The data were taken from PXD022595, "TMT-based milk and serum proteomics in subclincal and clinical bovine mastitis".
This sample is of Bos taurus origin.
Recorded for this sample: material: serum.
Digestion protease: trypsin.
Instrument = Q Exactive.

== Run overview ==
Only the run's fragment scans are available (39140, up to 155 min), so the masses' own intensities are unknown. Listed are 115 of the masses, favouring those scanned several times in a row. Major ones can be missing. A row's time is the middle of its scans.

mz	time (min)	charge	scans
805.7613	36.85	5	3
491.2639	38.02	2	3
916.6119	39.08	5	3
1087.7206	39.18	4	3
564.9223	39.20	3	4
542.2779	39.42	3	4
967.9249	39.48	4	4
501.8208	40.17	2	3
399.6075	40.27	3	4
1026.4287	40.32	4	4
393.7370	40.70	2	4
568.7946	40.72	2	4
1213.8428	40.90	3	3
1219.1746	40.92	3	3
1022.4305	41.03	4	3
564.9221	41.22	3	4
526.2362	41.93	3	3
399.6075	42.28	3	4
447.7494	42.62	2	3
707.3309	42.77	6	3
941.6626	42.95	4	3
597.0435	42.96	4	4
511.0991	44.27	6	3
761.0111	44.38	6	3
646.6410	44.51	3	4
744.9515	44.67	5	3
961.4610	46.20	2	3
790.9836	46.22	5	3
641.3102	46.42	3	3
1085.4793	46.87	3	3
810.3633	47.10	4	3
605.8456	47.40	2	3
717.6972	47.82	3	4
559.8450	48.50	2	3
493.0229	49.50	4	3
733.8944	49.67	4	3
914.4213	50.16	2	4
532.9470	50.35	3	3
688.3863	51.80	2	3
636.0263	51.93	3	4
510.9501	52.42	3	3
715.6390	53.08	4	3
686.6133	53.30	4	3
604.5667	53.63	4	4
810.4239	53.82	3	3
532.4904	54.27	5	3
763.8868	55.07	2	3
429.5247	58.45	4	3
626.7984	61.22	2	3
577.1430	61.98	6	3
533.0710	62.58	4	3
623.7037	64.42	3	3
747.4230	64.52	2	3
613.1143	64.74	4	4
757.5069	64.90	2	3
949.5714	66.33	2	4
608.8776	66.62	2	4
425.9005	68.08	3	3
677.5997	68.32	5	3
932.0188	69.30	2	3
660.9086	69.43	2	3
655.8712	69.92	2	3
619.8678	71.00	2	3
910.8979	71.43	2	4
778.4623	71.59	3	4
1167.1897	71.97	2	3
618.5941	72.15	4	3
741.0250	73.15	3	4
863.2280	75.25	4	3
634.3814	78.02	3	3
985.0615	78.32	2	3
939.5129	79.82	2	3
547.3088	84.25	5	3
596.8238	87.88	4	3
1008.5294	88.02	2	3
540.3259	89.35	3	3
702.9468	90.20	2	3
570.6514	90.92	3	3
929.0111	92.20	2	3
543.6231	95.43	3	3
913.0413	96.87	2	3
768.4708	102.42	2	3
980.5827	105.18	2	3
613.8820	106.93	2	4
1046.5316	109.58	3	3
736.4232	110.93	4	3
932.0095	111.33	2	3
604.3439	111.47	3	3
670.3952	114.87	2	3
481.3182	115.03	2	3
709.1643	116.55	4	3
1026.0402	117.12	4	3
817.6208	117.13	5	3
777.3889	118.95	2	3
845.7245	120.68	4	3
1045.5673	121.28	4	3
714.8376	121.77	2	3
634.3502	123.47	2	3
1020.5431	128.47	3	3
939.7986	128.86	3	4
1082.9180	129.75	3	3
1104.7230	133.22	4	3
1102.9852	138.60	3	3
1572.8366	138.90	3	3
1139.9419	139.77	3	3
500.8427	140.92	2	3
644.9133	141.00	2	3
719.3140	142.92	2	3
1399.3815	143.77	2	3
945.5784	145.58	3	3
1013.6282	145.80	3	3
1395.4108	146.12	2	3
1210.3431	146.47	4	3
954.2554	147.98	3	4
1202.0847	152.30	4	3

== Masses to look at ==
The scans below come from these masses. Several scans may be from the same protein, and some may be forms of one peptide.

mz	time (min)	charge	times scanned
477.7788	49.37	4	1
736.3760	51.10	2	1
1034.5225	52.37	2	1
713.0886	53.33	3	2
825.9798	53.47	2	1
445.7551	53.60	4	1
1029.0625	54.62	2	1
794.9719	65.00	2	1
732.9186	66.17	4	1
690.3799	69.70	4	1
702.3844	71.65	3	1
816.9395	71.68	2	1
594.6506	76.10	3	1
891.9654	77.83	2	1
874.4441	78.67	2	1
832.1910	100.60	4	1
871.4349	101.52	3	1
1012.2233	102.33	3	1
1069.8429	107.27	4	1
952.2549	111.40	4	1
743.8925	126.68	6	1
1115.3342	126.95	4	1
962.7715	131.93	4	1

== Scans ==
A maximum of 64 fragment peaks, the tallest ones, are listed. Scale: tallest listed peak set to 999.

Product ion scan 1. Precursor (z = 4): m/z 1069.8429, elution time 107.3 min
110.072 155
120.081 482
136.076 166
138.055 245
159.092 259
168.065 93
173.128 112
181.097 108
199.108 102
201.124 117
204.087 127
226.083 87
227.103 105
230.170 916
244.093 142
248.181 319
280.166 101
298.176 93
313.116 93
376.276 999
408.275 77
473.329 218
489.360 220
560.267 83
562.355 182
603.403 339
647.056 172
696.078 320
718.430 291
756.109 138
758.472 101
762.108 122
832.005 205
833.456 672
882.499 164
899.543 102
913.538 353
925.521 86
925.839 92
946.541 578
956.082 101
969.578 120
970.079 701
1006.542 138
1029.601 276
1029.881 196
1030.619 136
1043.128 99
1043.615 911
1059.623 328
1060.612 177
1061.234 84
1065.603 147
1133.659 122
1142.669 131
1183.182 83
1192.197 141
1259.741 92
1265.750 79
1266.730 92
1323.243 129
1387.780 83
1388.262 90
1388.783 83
Possible sequences: {"[+229.1629]-LK[+229.1629]DVDK[+229.1629]EFYLFPTVFDENESLLLDDNIK[+229.1629]": "99%"}
From: ferroxidase (CP, A0A3Q1NJB1)
Ion assignments:
y1	376.28
y2	489.36
y3	603.40
y4	718.43
y5	833.46
y6	946.54
y7	1059.62
y9	1259.74
y10	1388.78
b3++	408.28
b7++	758.47
b8++	832.01
b9++	913.54
b10++	970.08
b10+++	647.06
b11++	1043.62
b11+++	696.08
b13++	1142.67
b13+++	762.11
b14++	1192.20
b16++	1323.24
b16+++	882.50
b17+++	925.52
b19+++	1006.54
b13-H2O++	1133.66
internal TV-CO	173.13
internal PT-H2O	181.10
internal PT	199.11
internal TV	201.12
internal EN-H2O	226.08
internal EN	244.09
internal PTV-H2O	280.17
internal PTV	298.18
F immonium	120.08
Y immonium	136.08
whole tag	230.17

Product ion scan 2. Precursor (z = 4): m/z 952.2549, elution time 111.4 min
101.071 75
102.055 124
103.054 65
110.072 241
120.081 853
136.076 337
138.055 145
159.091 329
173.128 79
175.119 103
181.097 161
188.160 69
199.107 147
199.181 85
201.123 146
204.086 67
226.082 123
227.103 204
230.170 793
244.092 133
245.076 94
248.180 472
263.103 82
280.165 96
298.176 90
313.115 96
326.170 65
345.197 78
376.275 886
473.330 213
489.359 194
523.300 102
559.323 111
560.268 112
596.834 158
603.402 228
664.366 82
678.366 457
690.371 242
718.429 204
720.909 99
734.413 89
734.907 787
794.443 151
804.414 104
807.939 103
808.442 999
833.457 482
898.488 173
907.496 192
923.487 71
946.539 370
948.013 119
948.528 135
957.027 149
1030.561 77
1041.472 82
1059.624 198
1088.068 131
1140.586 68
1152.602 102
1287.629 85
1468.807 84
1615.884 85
Against scan 1, the neutral mass is about 470.35 Da lighter. Shared peaks include that scan's y1, y2, y3, y4, y5, y6 and y7. Moved by the same mass, divided by the ion's charge: that scan's b7++ to 523.30 (b5++ here), b8++ to 596.83 (b6++ here), b9++ to 678.37 (b7++ here), b10++ to 734.91 (b8++ here), b11++ to 808.44 (b9++ here).
Possible sequences: {"[+229.1629]-DVDK[+229.1629]EFYLFPTVFDENESLLLDDNIK[+229.1629]": "99%"}
From: ferroxidase (CP, A0A3Q1NJB1)
Ion assignments:
y1	376.28
y2	489.36
y3	603.40
y4	718.43
y5	833.46
y6	946.54
y7	1059.62
b1	345.20
b5++	523.30
b6++	596.83
b7++	678.37
b8	1468.81
b8++	734.91
b9	1615.88
b9++	808.44
b11++	907.50
b12++	957.03
b13++	1030.56
b14++	1088.07
b15++	1152.60
b11-H2O++	898.49
internal TV-CO	173.13
internal PT-H2O	181.10
internal PT	199.11
internal TV	201.12
internal EN-H2O	226.08
internal EN	244.09
internal DE	245.08
internal FD	263.10
internal PTV-H2O	280.17
internal PTV	298.18
internal PTVFD	560.27
E immonium	102.06
F immonium	120.08
Y immonium	136.08
whole tag	230.17

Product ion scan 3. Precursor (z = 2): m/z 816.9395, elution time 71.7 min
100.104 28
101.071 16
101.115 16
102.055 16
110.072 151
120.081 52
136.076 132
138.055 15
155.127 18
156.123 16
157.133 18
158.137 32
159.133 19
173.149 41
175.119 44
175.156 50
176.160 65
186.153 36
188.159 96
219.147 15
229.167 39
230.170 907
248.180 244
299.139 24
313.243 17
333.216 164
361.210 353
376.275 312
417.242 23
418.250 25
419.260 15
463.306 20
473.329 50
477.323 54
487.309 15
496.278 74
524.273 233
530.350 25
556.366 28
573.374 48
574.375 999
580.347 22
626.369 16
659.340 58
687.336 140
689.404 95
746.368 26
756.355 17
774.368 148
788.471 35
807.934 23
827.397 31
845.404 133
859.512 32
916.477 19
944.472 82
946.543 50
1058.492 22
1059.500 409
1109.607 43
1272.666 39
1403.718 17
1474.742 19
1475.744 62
Possible sequences: {"[+229.1629]-MYYSAVDPTK[+229.1629]": "99%"}
From: ferroxidase (CP, A0A3Q1NJB1)
Ion assignments:
y1	376.28
y2	477.32
y3	574.38
y4	689.40
y5	788.47
y6	859.51
y7	946.54
y8	1109.61
y9	1272.67
b1	361.21
b2	524.27
b3	687.34
b4	774.37
b5	845.40
b6	944.47
b7	1059.50
y3-H2O	556.37
b4-H2O	756.36
b5-H2O	827.40
a1	333.22
a2	496.28
a3	659.34
a6	916.48
precursor-H2O++	807.93
Y immonium	136.08
whole tag	230.17

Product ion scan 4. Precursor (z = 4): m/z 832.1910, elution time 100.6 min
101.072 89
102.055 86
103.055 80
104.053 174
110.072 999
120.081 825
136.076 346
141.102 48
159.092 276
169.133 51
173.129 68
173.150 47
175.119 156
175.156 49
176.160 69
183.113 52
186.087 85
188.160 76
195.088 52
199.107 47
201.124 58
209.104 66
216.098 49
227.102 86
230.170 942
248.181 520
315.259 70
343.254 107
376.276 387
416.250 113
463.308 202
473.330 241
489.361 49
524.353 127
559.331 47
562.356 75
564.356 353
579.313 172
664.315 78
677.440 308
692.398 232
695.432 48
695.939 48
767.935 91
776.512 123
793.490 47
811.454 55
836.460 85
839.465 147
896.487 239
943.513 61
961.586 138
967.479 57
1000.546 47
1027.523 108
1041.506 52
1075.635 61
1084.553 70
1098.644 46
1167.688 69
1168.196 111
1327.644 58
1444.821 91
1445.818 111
Possible sequences: {"[+229.1629]-WYLFGMGNEIDVHAAFFHGQVLTSK[+229.1629]": "90%"}
From: ferroxidase (CP, A0A3Q1NJB1)
Ion assignments:
y1	376.28
y2	463.31
y3	564.36
y4	677.44
y5	776.51
y7	961.59
y8	1098.64
y12++	767.94
y13++	836.46
y15++	943.51
b1	416.25
b2	579.31
b3	692.40
b4	839.47
b5	896.49
b6	1027.52
b7	1084.55
b9	1327.64
b15++	967.48
y11-H2O	1445.82
internal GQ	186.09
internal HG	195.09
internal HA	209.10
Q immonium	101.07
E immonium	102.06
M immonium	104.05
H immonium	110.07
F immonium	120.08
Y immonium	136.08
W immonium	159.09
whole tag	230.17

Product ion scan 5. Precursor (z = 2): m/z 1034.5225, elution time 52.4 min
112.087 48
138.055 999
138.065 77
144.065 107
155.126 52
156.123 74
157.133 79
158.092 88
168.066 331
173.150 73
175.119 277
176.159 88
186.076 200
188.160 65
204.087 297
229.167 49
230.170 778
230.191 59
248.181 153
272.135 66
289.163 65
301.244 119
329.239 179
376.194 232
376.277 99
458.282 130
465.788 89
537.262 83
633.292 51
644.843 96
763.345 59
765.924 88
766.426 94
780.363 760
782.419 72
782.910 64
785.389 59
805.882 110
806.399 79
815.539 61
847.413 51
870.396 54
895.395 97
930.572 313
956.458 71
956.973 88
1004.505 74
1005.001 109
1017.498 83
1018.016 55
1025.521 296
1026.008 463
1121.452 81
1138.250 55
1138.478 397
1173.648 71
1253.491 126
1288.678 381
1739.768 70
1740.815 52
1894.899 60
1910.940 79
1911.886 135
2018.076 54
Possible sequences: {"[+229.1629]-VEK[+229.1629]DNEDFQESNR": "99%"}
From: ferroxidase (CP, A0A3Q1NJB1)
Ion assignments:
y1	175.12
y2	289.16
y3	376.19
y5	633.29
y6	780.36
y7	895.40
y9	1138.48
y10	1253.49
y11++	805.88
y12++	870.40
b1	329.24
b2	458.28
b3	815.54
b4	930.57
b6	1173.65
b7	1288.68
b7++	644.84
b9++	782.42
y1-NH3	158.09
y2-NH3	272.14
y6-NH3	763.35
y9-NH3	1121.45
a1	301.24
precursor-H2O++	1025.52
precursor-NH3++	1026.01
R-NH3 immonium	112.09
whole tag	230.17

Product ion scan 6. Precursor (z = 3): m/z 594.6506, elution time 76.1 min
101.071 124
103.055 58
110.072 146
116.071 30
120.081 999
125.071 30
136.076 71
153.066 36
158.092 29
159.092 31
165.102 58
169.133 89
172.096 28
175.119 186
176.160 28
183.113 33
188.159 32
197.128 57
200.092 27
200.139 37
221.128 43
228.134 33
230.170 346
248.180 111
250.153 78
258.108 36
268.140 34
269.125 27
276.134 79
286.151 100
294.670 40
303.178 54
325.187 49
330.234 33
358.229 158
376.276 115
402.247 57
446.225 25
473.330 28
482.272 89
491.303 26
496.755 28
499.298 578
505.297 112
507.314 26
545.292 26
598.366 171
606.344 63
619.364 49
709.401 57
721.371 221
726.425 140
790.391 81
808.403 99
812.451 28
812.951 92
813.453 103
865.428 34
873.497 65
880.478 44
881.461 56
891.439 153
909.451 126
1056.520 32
Possible sequences: {"[+229.1629]-QFTDSTFQVPVQR": "99%"}
From: ferroxidase (CP, A0A3Q1NJB1)
Ion assignments:
y1	175.12
y2	303.18
y3	402.25
y4	499.30
y4++	250.15
y5	598.37
y6	726.43
y7	873.50
b1	358.23
b2	505.30
b3	606.34
b4	721.37
b5	808.40
b6	909.45
b7	1056.52
y1-NH3	158.09
y2-NH3	286.15
y4-NH3	482.27
y6-NH3	709.40
b5-H2O	790.39
b6-H2O	891.44
a1	330.23
a6	881.46
internal VP-CO	169.13
internal VP	197.13
internal QV-CO	200.14
internal QV	228.13
internal FQ	276.13
internal QVP	325.19
Q immonium	101.07
F immonium	120.08
whole tag	230.17

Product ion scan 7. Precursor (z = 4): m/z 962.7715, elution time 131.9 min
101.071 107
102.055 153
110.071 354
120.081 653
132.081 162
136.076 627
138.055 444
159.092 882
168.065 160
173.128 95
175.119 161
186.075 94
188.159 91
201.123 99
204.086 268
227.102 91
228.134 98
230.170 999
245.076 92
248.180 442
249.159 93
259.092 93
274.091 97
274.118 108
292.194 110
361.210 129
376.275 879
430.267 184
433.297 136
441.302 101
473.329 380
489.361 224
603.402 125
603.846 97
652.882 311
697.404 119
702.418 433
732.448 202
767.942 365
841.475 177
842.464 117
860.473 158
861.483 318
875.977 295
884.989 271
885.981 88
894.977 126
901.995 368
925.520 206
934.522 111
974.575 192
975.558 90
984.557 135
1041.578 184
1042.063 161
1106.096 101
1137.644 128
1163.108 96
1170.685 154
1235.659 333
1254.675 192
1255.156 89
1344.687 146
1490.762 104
Possible sequences: {"[+229.1629]-NIDK[+229.1629]EFVVMFSVVDENLSWYLEENIK[+229.1629]": "90%"}
From: ferroxidase (CP, A0A3Q1NJB1)
Ion assignments:
y1	376.28
y2	489.36
y3	603.40
y4	732.45
y5	861.48
y6	974.58
y7	1137.64
b7++	652.88
b8++	702.42
b9++	767.94
b10++	841.48
b11++	884.99
b12++	934.52
b14++	1041.58
b15++	1106.10
b16++	1163.11
b11-H2O++	875.98
b12-H2O++	925.52
b13-NH3++	975.56
b18-NH3++	1254.68
internal LS-CO	173.13
internal LS	201.12
internal NL	228.13
internal DE	245.08
internal EE	259.09
internal SW	274.12
E immonium	102.06
F immonium	120.08
Y immonium	136.08
W immonium	159.09
whole tag	230.17

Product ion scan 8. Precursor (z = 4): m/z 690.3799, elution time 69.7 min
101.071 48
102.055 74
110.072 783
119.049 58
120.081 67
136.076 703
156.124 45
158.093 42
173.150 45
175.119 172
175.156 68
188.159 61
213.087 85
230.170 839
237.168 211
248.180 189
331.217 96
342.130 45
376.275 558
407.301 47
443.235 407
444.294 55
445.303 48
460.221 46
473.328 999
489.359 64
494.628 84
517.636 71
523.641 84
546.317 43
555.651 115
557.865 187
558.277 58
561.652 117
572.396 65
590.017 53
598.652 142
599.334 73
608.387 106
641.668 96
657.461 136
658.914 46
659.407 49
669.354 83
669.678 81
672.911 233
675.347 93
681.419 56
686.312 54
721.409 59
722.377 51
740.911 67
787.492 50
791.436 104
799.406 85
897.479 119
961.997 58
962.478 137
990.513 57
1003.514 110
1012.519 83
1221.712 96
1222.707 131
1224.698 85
Possible sequences: {"[+229.1629]-K[+229.1629]LISVDTEHSNIYLQN[+0.9840]GPNR with an M+1 precursor": "35%"}
From: ferroxidase (CP, A0A3Q1NJB1), if the peptide is right
Ion assignments:
y1	175.12
y4	443.24
y6	686.31
y7	799.41
y8	962.48
b3++	407.30
b6++	557.87
b7++	608.39
b8++	672.91
b9+++	494.63
b10+++	523.64
b11+++	561.65
b17+++	791.44
y1-NH3	158.09
Q immonium	101.07
E immonium	102.06
H immonium	110.07
Y immonium	136.08
whole tag	230.17

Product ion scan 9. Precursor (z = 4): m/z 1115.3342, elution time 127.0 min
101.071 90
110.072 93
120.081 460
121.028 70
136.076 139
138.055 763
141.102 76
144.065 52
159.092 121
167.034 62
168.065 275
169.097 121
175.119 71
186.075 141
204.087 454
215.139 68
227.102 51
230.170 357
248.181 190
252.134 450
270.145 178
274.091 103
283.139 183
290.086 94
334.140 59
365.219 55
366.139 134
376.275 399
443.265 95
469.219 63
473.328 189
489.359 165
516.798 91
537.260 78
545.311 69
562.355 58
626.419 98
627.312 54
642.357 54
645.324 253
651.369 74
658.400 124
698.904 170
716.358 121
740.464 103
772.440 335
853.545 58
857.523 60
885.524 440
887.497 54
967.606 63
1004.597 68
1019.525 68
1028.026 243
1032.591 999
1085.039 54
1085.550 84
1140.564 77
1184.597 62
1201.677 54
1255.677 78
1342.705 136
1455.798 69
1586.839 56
Possible sequences: {"[+229.1629]-VDTINLFPATLFDALMVAQNPGQWMLSC[+57.0215]QNLNHLK[+229.1629]": "99%"}
From: ferroxidase (CP, A0A3Q1NJB1)
Ion assignments:
y1	376.28
y2	489.36
y3	626.42
y4	740.46
y5	853.55
y8	1255.68
y9	1342.71
y10	1455.80
y11	1586.84
y15++	1028.03
y16++	1085.04
y18++	1184.60
b3	545.31
b4	658.40
b5	772.44
b6	885.52
b7	1032.59
y17-NH3++	1140.56
a6	857.52
a7	1004.60
internal PA-CO	141.10
internal PA	169.10
internal TI	215.14
internal PAT-H2O	252.13
internal PAT	270.15
internal PGQ	283.14
internal FDA	334.14
internal PGQW	469.22
internal PATLFD	645.32
Q immonium	101.07
H immonium	110.07
F immonium	120.08
W immonium	159.09
whole tag	230.17
y16++ M+1	1085.55

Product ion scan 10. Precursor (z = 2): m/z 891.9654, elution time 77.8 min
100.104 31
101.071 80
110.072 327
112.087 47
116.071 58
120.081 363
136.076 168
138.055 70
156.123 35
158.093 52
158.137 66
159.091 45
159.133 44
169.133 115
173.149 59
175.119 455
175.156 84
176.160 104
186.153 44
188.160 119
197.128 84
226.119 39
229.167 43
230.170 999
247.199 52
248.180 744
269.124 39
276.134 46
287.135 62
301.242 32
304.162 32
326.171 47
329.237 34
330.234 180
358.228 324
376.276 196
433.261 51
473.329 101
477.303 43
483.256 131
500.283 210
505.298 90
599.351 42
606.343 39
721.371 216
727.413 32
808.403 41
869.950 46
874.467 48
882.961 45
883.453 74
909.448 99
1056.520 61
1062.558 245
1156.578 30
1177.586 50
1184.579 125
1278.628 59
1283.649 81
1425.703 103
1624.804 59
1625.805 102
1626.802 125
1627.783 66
Compared with scan 6, the neutral mass is about 0.99 Da heavier. The peaks in common include scan 6's b1, b2, b3, b4, b5, b6, b7 and y1. Shifted by that mass: scan 6's y2 to 304.16, y4 to 500.28, y5 to 599.35, y6 to 727.41.
Possible sequences: {"[+229.1629]-QFTDSTFQVPVQ[+0.9840]R": "99%"}
From: ferroxidase (CP, A0A3Q1NJB1)
Ion assignments:
y1	175.12
y2	304.16
y4	500.28
y5	599.35
y6	727.41
y9	1062.56
y10	1177.59
y11	1278.63
y12	1425.70
b1	358.23
b2	505.30
b3	606.34
b4	721.37
b5	808.40
b6	909.45
b7	1056.52
b8	1184.58
b9	1283.65
y1-NH3	158.09
y2-NH3	287.14
y4-NH3	483.26
a1	330.23
a2	477.30
a8	1156.58
precursor-H2O++	882.96
precursor-NH3++	883.45
internal VP-CO	169.13
internal VP	197.13
internal FQ	276.13
internal PVQ[+0.9840]	326.17
Q immonium	101.07
R-NH3 immonium	112.09
F immonium	120.08
whole tag	230.17

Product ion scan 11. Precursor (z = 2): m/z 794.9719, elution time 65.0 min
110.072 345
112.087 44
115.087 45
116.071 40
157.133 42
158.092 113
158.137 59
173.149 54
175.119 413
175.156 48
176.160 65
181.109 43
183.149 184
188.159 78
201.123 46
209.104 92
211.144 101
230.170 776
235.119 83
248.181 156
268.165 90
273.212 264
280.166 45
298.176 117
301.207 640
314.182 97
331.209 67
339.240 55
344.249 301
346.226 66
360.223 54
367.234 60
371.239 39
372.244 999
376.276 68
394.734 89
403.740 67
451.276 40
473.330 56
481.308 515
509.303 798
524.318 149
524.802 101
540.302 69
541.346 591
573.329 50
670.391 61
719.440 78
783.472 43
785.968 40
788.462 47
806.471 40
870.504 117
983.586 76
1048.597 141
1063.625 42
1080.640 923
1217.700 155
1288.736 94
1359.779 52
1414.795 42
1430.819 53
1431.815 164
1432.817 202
Possible sequences: {"[+229.1629]-AAHPLSIEPIGVR": "99%"}
From: ferroxidase (CP, A0A3Q1NJB1)
Ion assignments:
y1	175.12
y3	331.21
y5	541.35
y6	670.39
y7	783.47
y8	870.50
y9	983.59
y10	1080.64
y11	1217.70
y12	1288.74
b1	301.21
b2	372.24
b3	509.30
b5	719.44
b6	806.47
b6++	403.74
b8	1048.60
b8++	524.80
b9++	573.33
y1-NH3	158.09
y3-NH3	314.18
y5-NH3	524.32
b6-H2O	788.46
b6-H2O++	394.73
b7-H2O++	451.28
a1	273.21
a2	344.25
a3	481.31
precursor-H2O++	785.97
internal AH-CO	181.11
internal PL-CO	183.15
internal LS	201.12
internal AH	209.10
internal PL	211.14
internal HP	235.12
internal PIG	268.17
internal PLS-H2O	280.17
internal PLS	298.18
internal PIGV	367.23
internal PLSIE	540.30
H immonium	110.07
R-NH3 immonium	112.09
whole tag	230.17

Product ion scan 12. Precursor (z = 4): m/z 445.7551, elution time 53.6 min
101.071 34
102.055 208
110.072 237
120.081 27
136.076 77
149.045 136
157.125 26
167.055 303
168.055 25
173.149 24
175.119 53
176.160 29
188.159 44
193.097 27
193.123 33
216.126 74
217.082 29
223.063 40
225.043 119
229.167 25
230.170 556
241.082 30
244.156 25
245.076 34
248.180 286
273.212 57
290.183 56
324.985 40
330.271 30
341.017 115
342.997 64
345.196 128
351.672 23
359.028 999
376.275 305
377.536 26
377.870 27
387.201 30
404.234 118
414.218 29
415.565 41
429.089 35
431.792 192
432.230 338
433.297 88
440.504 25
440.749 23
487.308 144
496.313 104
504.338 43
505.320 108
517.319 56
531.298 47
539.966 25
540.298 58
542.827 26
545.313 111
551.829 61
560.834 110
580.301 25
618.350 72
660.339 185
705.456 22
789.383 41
Possible sequences: {"[+229.1629]-DSLDEEK[+229.1629]EK[+229.1629]": "99%"}
From: ferroxidase (CP, A0A3Q1NJB1)
Ion assignments:
y1	376.28
y2	505.32
y3++	431.79
y4++	496.31
y5++	560.83
y6++	618.35
b1	345.20
b2	432.23
b3	545.31
b4	660.34
b5	789.38
y2-H2O	487.31
y2-H2O++	244.16
y5-H2O++	551.83
b2-H2O	414.22
a2	404.23
a3	517.32
E immonium	102.06
whole tag	230.17

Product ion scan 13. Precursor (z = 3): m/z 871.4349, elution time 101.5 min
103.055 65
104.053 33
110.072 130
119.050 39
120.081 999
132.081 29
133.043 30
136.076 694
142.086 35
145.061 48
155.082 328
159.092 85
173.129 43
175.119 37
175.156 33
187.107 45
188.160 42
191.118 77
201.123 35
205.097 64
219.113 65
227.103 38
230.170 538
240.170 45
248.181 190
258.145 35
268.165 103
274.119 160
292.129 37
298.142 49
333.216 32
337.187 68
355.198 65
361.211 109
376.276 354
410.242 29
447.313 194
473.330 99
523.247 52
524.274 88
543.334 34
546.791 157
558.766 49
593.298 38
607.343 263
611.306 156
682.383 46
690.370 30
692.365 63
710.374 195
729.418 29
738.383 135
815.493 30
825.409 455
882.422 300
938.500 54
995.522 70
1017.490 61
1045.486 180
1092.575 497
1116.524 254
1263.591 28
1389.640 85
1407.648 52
Possible sequences: {"[+229.1629]-MYSVN[+0.9840]GYAFGSLPGLSMC[+57.0215]AK[+229.1629]": "95%"}
From: ferroxidase (CP, A0A3Q1NJB1)
Ion assignments:
y1	376.28
y2	447.31
y3	607.34
y4	738.38
y6	938.50
y7	995.52
y8	1092.58
y8++	546.79
b1	361.21
b2	524.27
b3	611.31
b4	710.37
b5	825.41
b6	882.42
b7	1045.49
b8	1116.52
b9	1263.59
b11	1407.65
b3-H2O	593.30
b4-H2O	692.37
b11-H2O	1389.64
a1	333.22
a4	682.38
a7	1017.49
internal GS	145.06
internal PG	155.08
internal SL-CO	173.13
internal SV	187.11
internal AF-CO	191.12
internal SL	201.12
internal FG	205.10
internal AF	219.11
internal GSL	258.15
internal LPG	268.17
internal GYA	292.13
internal GSLP	355.20
M immonium	104.05
F immonium	120.08
C(cam) immonium	133.04
Y immonium	136.08
whole tag	230.17

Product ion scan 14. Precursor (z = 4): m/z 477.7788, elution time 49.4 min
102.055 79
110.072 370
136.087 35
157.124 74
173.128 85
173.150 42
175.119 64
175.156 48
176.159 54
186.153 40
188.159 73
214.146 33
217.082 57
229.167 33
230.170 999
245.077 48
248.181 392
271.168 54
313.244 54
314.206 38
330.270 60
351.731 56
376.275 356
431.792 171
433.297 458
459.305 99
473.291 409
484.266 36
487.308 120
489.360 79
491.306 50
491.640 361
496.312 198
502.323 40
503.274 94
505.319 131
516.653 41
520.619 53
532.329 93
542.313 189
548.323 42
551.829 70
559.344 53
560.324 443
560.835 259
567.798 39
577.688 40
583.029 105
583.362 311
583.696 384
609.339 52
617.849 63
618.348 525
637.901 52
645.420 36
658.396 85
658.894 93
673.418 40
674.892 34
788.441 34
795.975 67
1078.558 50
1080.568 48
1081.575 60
Compared with scan 12, this peptide measures about 128.09 Da heavier. Recurring here: that scan's y1, y2, y3++, y4++, y5++ and y6++. Shifted by that mass: that scan's b1 to 473.29 (b2 here), b2 to 560.32 (b3 here), b3 to 673.42 (b4 here), b4 to 788.44 (b5 here).
Possible sequences: {"K[+229.1629]DSLDEEK[+229.1629]EK[+229.1629]": "99%"}
From: ferroxidase (CP, A0A3Q1NJB1)
Ion assignments:
y1	376.28
y2	505.32
y3++	431.79
y4++	496.31
y5++	560.84
y6++	618.35
y7++	674.89
b2	473.29
b3	560.32
b4	673.42
b5	788.44
y2-H2O	487.31
y5-H2O++	551.83
y6-H2O++	609.34
b3-H2O	542.31
a1	330.27
a3	532.33
E immonium	102.06
whole tag	230.17

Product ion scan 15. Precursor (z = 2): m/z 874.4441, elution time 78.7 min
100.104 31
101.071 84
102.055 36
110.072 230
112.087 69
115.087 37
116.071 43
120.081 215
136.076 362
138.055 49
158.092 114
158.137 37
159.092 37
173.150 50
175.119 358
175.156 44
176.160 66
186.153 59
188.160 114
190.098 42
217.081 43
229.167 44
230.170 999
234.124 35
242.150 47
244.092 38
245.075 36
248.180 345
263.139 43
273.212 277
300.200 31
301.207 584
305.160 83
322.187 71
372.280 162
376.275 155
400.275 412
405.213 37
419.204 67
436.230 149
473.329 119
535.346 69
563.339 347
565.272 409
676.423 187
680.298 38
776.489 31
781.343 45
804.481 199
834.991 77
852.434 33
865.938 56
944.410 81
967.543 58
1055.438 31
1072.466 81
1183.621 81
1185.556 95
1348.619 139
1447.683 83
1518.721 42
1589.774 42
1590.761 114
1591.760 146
Possible sequences: {"[+229.1629]-AVYLQYTDENFR": "99%"}
From: ferroxidase (CP, A0A3Q1NJB1)
Ion assignments:
y1	175.12
y2	322.19
y3	436.23
y4	565.27
y5	680.30
y6	781.34
y7	944.41
y8	1072.47
y9	1185.56
y10	1348.62
y11	1447.68
b1	301.21
b2	400.28
b3	563.34
b4	676.42
b5	804.48
b6	967.54
b8	1183.62
y1-NH3	158.09
y2-NH3	305.16
y3-NH3	419.20
y8-NH3	1055.44
a1	273.21
a2	372.28
a3	535.35
a5	776.49
precursor-NH3++	865.94
internal TD	217.08
internal LQ	242.15
internal EN	244.09
internal DE	245.08
internal VY	263.14
internal YLQ	405.21
Q immonium	101.07
E immonium	102.06
R-NH3 immonium	112.09
F immonium	120.08
Y immonium	136.08
whole tag	230.17

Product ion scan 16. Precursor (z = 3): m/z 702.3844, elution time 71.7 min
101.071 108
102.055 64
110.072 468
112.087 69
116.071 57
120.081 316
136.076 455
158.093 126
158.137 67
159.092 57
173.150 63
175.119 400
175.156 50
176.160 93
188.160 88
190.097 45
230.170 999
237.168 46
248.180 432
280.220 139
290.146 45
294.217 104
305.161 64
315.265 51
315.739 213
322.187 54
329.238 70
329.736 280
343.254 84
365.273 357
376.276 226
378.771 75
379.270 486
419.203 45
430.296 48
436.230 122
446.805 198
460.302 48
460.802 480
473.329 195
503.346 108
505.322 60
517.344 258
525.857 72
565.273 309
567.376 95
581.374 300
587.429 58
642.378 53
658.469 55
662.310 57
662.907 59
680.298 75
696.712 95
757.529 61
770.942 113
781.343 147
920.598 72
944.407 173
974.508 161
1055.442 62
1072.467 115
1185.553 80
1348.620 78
Compared with scan 15, this peptide measures about 357.26 Da heavier. Recurring here: that scan's y3, y4, y5, y6, y7, y8, y9 and y10. Shifted by that mass: that scan's b1 to 658.47 (b2 here), b2 to 757.53 (b3 here), b3 to 920.60 (b4 here).
Possible sequences: {"[+229.1629]-K[+229.1629]AVYLQYTDENFR": "99%"}
From: ferroxidase (CP, A0A3Q1NJB1)
Ion assignments:
y1	175.12
y2	322.19
y3	436.23
y4	565.27
y5	680.30
y6	781.34
y7	944.41
y8	1072.47
y9	1185.55
y10	1348.62
b1	587.43
b1++	294.22
b2	658.47
b2++	329.74
b3	757.53
b3++	379.27
b4	920.60
b4++	460.80
b5++	517.34
b6++	581.37
b7++	662.91
b9++	770.94
y1-NH3	158.09
y2-NH3	305.16
y3-NH3	419.20
y8-NH3	1055.44
precursor-NH3+++	696.71
Q immonium	101.07
E immonium	102.06
R-NH3 immonium	112.09
F immonium	120.08
Y immonium	136.08
whole tag	230.17

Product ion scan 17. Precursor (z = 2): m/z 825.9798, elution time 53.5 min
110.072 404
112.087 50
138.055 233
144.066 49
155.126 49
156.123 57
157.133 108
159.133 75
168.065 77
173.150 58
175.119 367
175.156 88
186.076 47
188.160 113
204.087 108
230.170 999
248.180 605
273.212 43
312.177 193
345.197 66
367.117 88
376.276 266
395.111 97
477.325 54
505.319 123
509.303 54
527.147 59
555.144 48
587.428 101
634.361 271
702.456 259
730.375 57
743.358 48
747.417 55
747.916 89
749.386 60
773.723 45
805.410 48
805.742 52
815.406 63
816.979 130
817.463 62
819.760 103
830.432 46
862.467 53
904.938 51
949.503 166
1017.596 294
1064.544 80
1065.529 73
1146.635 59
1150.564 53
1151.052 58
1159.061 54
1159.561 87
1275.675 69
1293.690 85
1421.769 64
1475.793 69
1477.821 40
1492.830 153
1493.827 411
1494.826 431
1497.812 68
Possible sequences: {"[+229.1629]-K[+229.1629]DSLDEEK[+229.1629]": "99%"}
From: ferroxidase (CP, A0A3Q1NJB1)
Ion assignments:
y1	376.28
y2	505.32
y3	634.36
y4	749.39
y5	862.47
y6	949.50
b1	587.43
b2	702.46
b5	1017.60
b5++	509.30
b6	1146.64
b7	1275.68
precursor-H2O++	816.98
precursor-NH3++	817.46
whole tag	230.17

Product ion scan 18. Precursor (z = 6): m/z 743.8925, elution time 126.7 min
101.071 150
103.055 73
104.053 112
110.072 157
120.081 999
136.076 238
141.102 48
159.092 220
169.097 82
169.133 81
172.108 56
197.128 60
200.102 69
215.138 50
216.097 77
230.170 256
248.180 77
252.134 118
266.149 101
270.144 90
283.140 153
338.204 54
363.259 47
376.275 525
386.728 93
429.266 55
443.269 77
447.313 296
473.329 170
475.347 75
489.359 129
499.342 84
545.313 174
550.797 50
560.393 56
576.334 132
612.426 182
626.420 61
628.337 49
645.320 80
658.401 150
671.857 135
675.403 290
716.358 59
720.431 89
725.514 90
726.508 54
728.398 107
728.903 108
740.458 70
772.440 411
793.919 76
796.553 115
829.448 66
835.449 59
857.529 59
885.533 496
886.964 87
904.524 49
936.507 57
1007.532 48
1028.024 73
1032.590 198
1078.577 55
Same neutral mass as scan 9, in a different charge state and at about the same time. Recurring here: that scan's b4, b5, b7, y1, y2, y3, y4 and y15++.
Possible sequences: {"[+229.1629]-VDTINLFPATLFDALMVAQNPGQWMLSC[+57.0215]QNLNHLK[+229.1629]": "90%"}
From: ferroxidase (CP, A0A3Q1NJB1)
Ion assignments:
y1	376.28
y2	489.36
y3	626.42
y4	740.46
y8++	628.34
y9++	671.86
y10++	728.40
y11++	793.92
y12++	886.96
y15++	1028.02
b3	545.31
b4	658.40
b5	772.44
b7	1032.59
internal PA-CO	141.10
internal PA	169.10
internal AQ-CO	172.11
internal TI-H2O	197.13
internal AQ	200.10
internal TI	215.14
internal PAT-H2O	252.13
internal PAT	270.14
internal PGQ	283.14
internal PATLFD	645.32
Q immonium	101.07
M immonium	104.05
H immonium	110.07
F immonium	120.08
W immonium	159.09
whole tag	230.17
y10++ M+1	728.90

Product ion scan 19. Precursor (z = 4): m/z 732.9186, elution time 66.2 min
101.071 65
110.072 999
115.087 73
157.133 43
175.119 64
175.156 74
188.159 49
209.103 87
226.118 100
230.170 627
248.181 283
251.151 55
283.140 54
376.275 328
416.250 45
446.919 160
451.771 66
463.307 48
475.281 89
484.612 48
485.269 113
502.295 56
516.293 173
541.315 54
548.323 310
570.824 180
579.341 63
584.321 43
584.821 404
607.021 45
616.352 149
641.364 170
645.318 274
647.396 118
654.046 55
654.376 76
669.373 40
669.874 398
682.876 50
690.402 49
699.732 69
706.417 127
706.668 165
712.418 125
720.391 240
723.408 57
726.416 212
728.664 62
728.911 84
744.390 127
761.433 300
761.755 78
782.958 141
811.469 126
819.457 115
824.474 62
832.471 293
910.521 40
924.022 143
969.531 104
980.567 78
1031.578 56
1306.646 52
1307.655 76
Possible sequences: {"[+229.1629]-K[+229.1629]GEEEHLGILGPQLHANVGDK[+229.1629]": "99%"}
From: ferroxidase (CP, A0A3Q1NJB1)
Ion assignments:
y1	376.28
y3	548.32
y4	647.40
y5	761.43
y6	832.47
y7	969.53
y7++	485.27
y11++	682.88
y14++	824.47
b4++	451.77
b5	1031.58
b5++	516.29
b6++	584.82
b7++	641.36
b8++	669.87
b8+++	446.92
b9++	726.42
b9+++	484.61
b10++	782.96
b11++	811.47
b11+++	541.32
b13++	924.02
b13+++	616.35
b14++	980.57
b14+++	654.05
b15+++	699.73
b16+++	723.41
precursor-NH3++++	728.66
internal HA	209.10
internal PQ	226.12
internal HL	251.15
internal GPQ	283.14
Q immonium	101.07
H immonium	110.07
whole tag	230.17
b14+++ M+1	654.38
precursor-NH3++++ M+1	728.91

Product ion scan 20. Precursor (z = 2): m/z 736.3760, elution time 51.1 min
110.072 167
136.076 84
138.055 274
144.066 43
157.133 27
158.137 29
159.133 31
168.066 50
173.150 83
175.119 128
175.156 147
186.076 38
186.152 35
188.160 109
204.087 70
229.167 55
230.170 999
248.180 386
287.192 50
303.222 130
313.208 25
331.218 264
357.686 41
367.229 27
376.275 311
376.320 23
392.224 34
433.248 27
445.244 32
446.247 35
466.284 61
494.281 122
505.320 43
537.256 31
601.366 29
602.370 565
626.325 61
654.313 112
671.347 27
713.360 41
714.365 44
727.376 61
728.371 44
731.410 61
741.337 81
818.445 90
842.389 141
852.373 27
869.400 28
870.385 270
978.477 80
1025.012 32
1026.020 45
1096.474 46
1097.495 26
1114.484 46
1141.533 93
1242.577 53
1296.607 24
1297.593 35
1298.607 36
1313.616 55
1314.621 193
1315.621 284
Possible sequences: {"[+229.1629]-TYC[+57.0215]SEPEK[+229.1629]": "99%"}
From: ferroxidase (CP, A0A3Q1NJB1)
Ion assignments:
y1	376.28
y2	505.32
y3	602.37
y4	731.41
y5	818.45
y6	978.48
y7	1141.53
b1	331.22
b2	494.28
b3	654.31
b4	741.34
b5	870.39
b7	1096.47
b5-H2O	852.37
a1	303.22
a2	466.28
a5	842.39
precursor-H2O++	727.38
Y immonium	136.08
whole tag	230.17

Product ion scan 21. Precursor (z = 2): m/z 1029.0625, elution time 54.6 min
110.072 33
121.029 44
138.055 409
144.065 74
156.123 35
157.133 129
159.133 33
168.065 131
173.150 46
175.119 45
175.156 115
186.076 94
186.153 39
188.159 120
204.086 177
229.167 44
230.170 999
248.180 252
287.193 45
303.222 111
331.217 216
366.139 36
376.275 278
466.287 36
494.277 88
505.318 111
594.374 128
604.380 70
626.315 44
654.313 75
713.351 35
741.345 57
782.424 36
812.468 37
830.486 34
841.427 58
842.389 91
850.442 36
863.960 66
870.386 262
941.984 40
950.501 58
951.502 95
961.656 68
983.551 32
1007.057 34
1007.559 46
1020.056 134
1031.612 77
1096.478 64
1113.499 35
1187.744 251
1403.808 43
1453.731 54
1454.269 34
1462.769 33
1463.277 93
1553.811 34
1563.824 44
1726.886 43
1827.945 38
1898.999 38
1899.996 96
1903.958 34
Relative to scan 20, the neutral mass is about 585.37 Da heavier. Shared peaks include scan 20's b1, b2, b3, b4, b5, b7, y1 and y2. Shifted by that mass: scan 20's y3 to 1187.74 (y6 here), y5 to 1403.81 (y8 here), y6 to 1563.82 (y9 here), y7 to 1726.89 (y10 here).
Possible sequences: {"[+229.1629]-TYC[+57.0215]SEPEK[+229.1629]VEK[+229.1629]": "99%"}
From: ferroxidase (CP, A0A3Q1NJB1)
Ion assignments:
y1	376.28
y2	505.32
y3	604.38
y4	961.66
y6	1187.74
y6++	594.37
y8	1403.81
y9	1563.82
y9++	782.42
y10	1726.89
y10++	863.96
b1	331.22
b2	494.28
b3	654.31
b4	741.35
b5	870.39
b7	1096.48
b8	1453.73
b10++	841.43
a1	303.22
a2	466.29
a3	626.32
a4	713.35
a5	842.39
precursor-H2O++	1020.06
internal PEK[+229.1629]VE	812.47
whole tag	230.17

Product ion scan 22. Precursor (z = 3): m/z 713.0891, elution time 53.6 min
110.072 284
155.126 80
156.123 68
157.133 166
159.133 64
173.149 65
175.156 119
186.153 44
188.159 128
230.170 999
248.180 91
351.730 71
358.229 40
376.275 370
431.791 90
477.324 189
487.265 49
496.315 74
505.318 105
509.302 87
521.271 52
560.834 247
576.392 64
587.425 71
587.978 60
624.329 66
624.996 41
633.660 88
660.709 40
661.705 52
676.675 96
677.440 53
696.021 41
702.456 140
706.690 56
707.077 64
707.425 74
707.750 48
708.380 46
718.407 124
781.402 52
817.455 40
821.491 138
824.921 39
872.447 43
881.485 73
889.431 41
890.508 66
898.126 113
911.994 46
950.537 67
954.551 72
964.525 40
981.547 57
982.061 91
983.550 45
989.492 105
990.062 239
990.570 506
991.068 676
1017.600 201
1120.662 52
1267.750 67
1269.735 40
Compared with scan 14, the neutral mass is about 229.16 Da heavier. The peaks in common include that scan's y1, y2, y3++, y4++ and y5++. Moved by the same mass: that scan's b2 to 702.46, b5 to 1017.60.
Possible sequences: {"[+229.1629]-K[+229.1629]DSLDEEK[+229.1629]EK[+229.1629]": "99%"}
From: ferroxidase (CP, A0A3Q1NJB1)
Ion assignments:
y1	376.28
y2	505.32
y3++	431.79
y4++	496.32
y5	1120.66
y5++	560.83
y8++	718.41
b1	587.43
b2	702.46
b2++	351.73
b5	1017.60
b5++	509.30
b9++	881.49
whole tag	230.17

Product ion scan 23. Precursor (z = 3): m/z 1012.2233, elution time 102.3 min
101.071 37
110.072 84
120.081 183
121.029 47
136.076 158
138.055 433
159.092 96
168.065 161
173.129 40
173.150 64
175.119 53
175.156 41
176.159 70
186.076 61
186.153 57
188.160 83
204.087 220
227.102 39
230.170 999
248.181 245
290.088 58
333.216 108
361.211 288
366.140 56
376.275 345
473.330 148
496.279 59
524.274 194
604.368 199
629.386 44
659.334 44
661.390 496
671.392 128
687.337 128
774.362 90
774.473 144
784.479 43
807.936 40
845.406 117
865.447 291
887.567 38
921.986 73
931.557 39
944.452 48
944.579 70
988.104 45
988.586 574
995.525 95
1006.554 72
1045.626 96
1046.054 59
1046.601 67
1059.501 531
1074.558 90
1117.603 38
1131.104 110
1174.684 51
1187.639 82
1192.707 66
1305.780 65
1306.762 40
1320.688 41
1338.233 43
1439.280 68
Against scan 3, this peptide measures about 1401.78 Da heavier. Shared peaks include scan 3's b1, b2, b3, b4, b5, b7 and y1.
Possible sequences: {"[+229.1629]-MYYSAVDPTK[+229.1629]DIFTGLIGPMK[+229.1629]": "99%"}
From: ferroxidase (CP, A0A3Q1NJB1)
Ion assignments:
y1	376.28
y3	604.37
y4	661.39
y5	774.47
y7	944.58
y8	1045.63
y10	1305.78
y14++	988.59
b1	361.21
b2	524.27
b3	687.34
b4	774.36
b5	845.41
b7	1059.50
b10++	807.94
b11++	865.45
b12++	921.99
b13++	995.53
b14++	1046.05
b15++	1074.56
b16++	1131.10
b17++	1187.64
a1	333.22
a2	496.28
precursor-NH3+++	1006.55
internal DPTK[+229.1629]	671.39
internal PTK[+229.1629]DI	784.48
F immonium	120.08
Y immonium	136.08
whole tag	230.17

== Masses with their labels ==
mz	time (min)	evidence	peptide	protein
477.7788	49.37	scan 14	K[+229.1629]DSLDEEK[+229.1629]EK[+229.1629]	ferroxidase (A0A3Q1NJB1)
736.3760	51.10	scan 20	[+229.1629]-TYC[+57.0215]SEPEK[+229.1629]	ferroxidase (A0A3Q1NJB1)
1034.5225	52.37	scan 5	[+229.1629]-VEK[+229.1629]DNEDFQESNR	ferroxidase (A0A3Q1NJB1)
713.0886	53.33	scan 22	[+229.1629]-K[+229.1629]DSLDEEK[+229.1629]EK[+229.1629]	ferroxidase (A0A3Q1NJB1)
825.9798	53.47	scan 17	[+229.1629]-K[+229.1629]DSLDEEK[+229.1629]	ferroxidase (A0A3Q1NJB1)
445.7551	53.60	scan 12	[+229.1629]-DSLDEEK[+229.1629]EK[+229.1629]	ferroxidase (A0A3Q1NJB1)
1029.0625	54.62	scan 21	[+229.1629]-TYC[+57.0215]SEPEK[+229.1629]VEK[+229.1629]	ferroxidase (A0A3Q1NJB1)
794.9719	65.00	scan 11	[+229.1629]-AAHPLSIEPIGVR	ferroxidase (A0A3Q1NJB1)
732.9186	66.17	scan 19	[+229.1629]-K[+229.1629]GEEEHLGILGPQLHANVGDK[+229.1629]	ferroxidase (A0A3Q1NJB1)
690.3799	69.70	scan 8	[+229.1629]-K[+229.1629]LISVDTEHSNIYLQN[+0.9840]GPNR with an M+1 precursor (only a guess)	ferroxidase (A0A3Q1NJB1), if the peptide is right
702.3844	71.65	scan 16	[+229.1629]-K[+229.1629]AVYLQYTDENFR	ferroxidase (A0A3Q1NJB1)
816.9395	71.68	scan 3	[+229.1629]-MYYSAVDPTK[+229.1629]	ferroxidase (A0A3Q1NJB1)
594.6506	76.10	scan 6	[+229.1629]-QFTDSTFQVPVQR	ferroxidase (A0A3Q1NJB1)
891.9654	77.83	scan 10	[+229.1629]-QFTDSTFQVPVQ[+0.9840]R	ferroxidase (A0A3Q1NJB1)
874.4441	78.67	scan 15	[+229.1629]-AVYLQYTDENFR	ferroxidase (A0A3Q1NJB1)
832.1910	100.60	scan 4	[+229.1629]-WYLFGMGNEIDVHAAFFHGQVLTSK[+229.1629]	ferroxidase (A0A3Q1NJB1)
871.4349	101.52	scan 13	[+229.1629]-MYSVN[+0.9840]GYAFGSLPGLSMC[+57.0215]AK[+229.1629]	ferroxidase (A0A3Q1NJB1)
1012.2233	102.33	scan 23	[+229.1629]-MYYSAVDPTK[+229.1629]DIFTGLIGPMK[+229.1629]	ferroxidase (A0A3Q1NJB1)
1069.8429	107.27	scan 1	[+229.1629]-LK[+229.1629]DVDK[+229.1629]EFYLFPTVFDENESLLLDDNIK[+229.1629]	ferroxidase (A0A3Q1NJB1)
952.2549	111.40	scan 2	[+229.1629]-DVDK[+229.1629]EFYLFPTVFDENESLLLDDNIK[+229.1629]	ferroxidase (A0A3Q1NJB1)
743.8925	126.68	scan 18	[+229.1629]-VDTINLFPATLFDALMVAQNPGQWMLSC[+57.0215]QNLNHLK[+229.1629]	ferroxidase (A0A3Q1NJB1)
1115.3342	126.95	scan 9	[+229.1629]-VDTINLFPATLFDALMVAQNPGQWMLSC[+57.0215]QNLNHLK[+229.1629]	ferroxidase (A0A3Q1NJB1)
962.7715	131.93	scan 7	[+229.1629]-NIDK[+229.1629]EFVVMFSVVDENLSWYLEENIK[+229.1629]	ferroxidase (A0A3Q1NJB1)

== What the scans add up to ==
- Scans 1, 2, 3, 4, 5, 6, 7, 9, 10, 11, 12, 13, 14, 15, 16, 17, 18, 19, 20, 21, 22 and 23: 19 peptides of ferroxidase (CP, A0A3Q1NJB1). These scans cover residues 69-81, 202-278, 283-307, 311-345, 468-480, 533-553, 566-593 and 781-814 of its 1060 residues. Scan 8 may belong here too.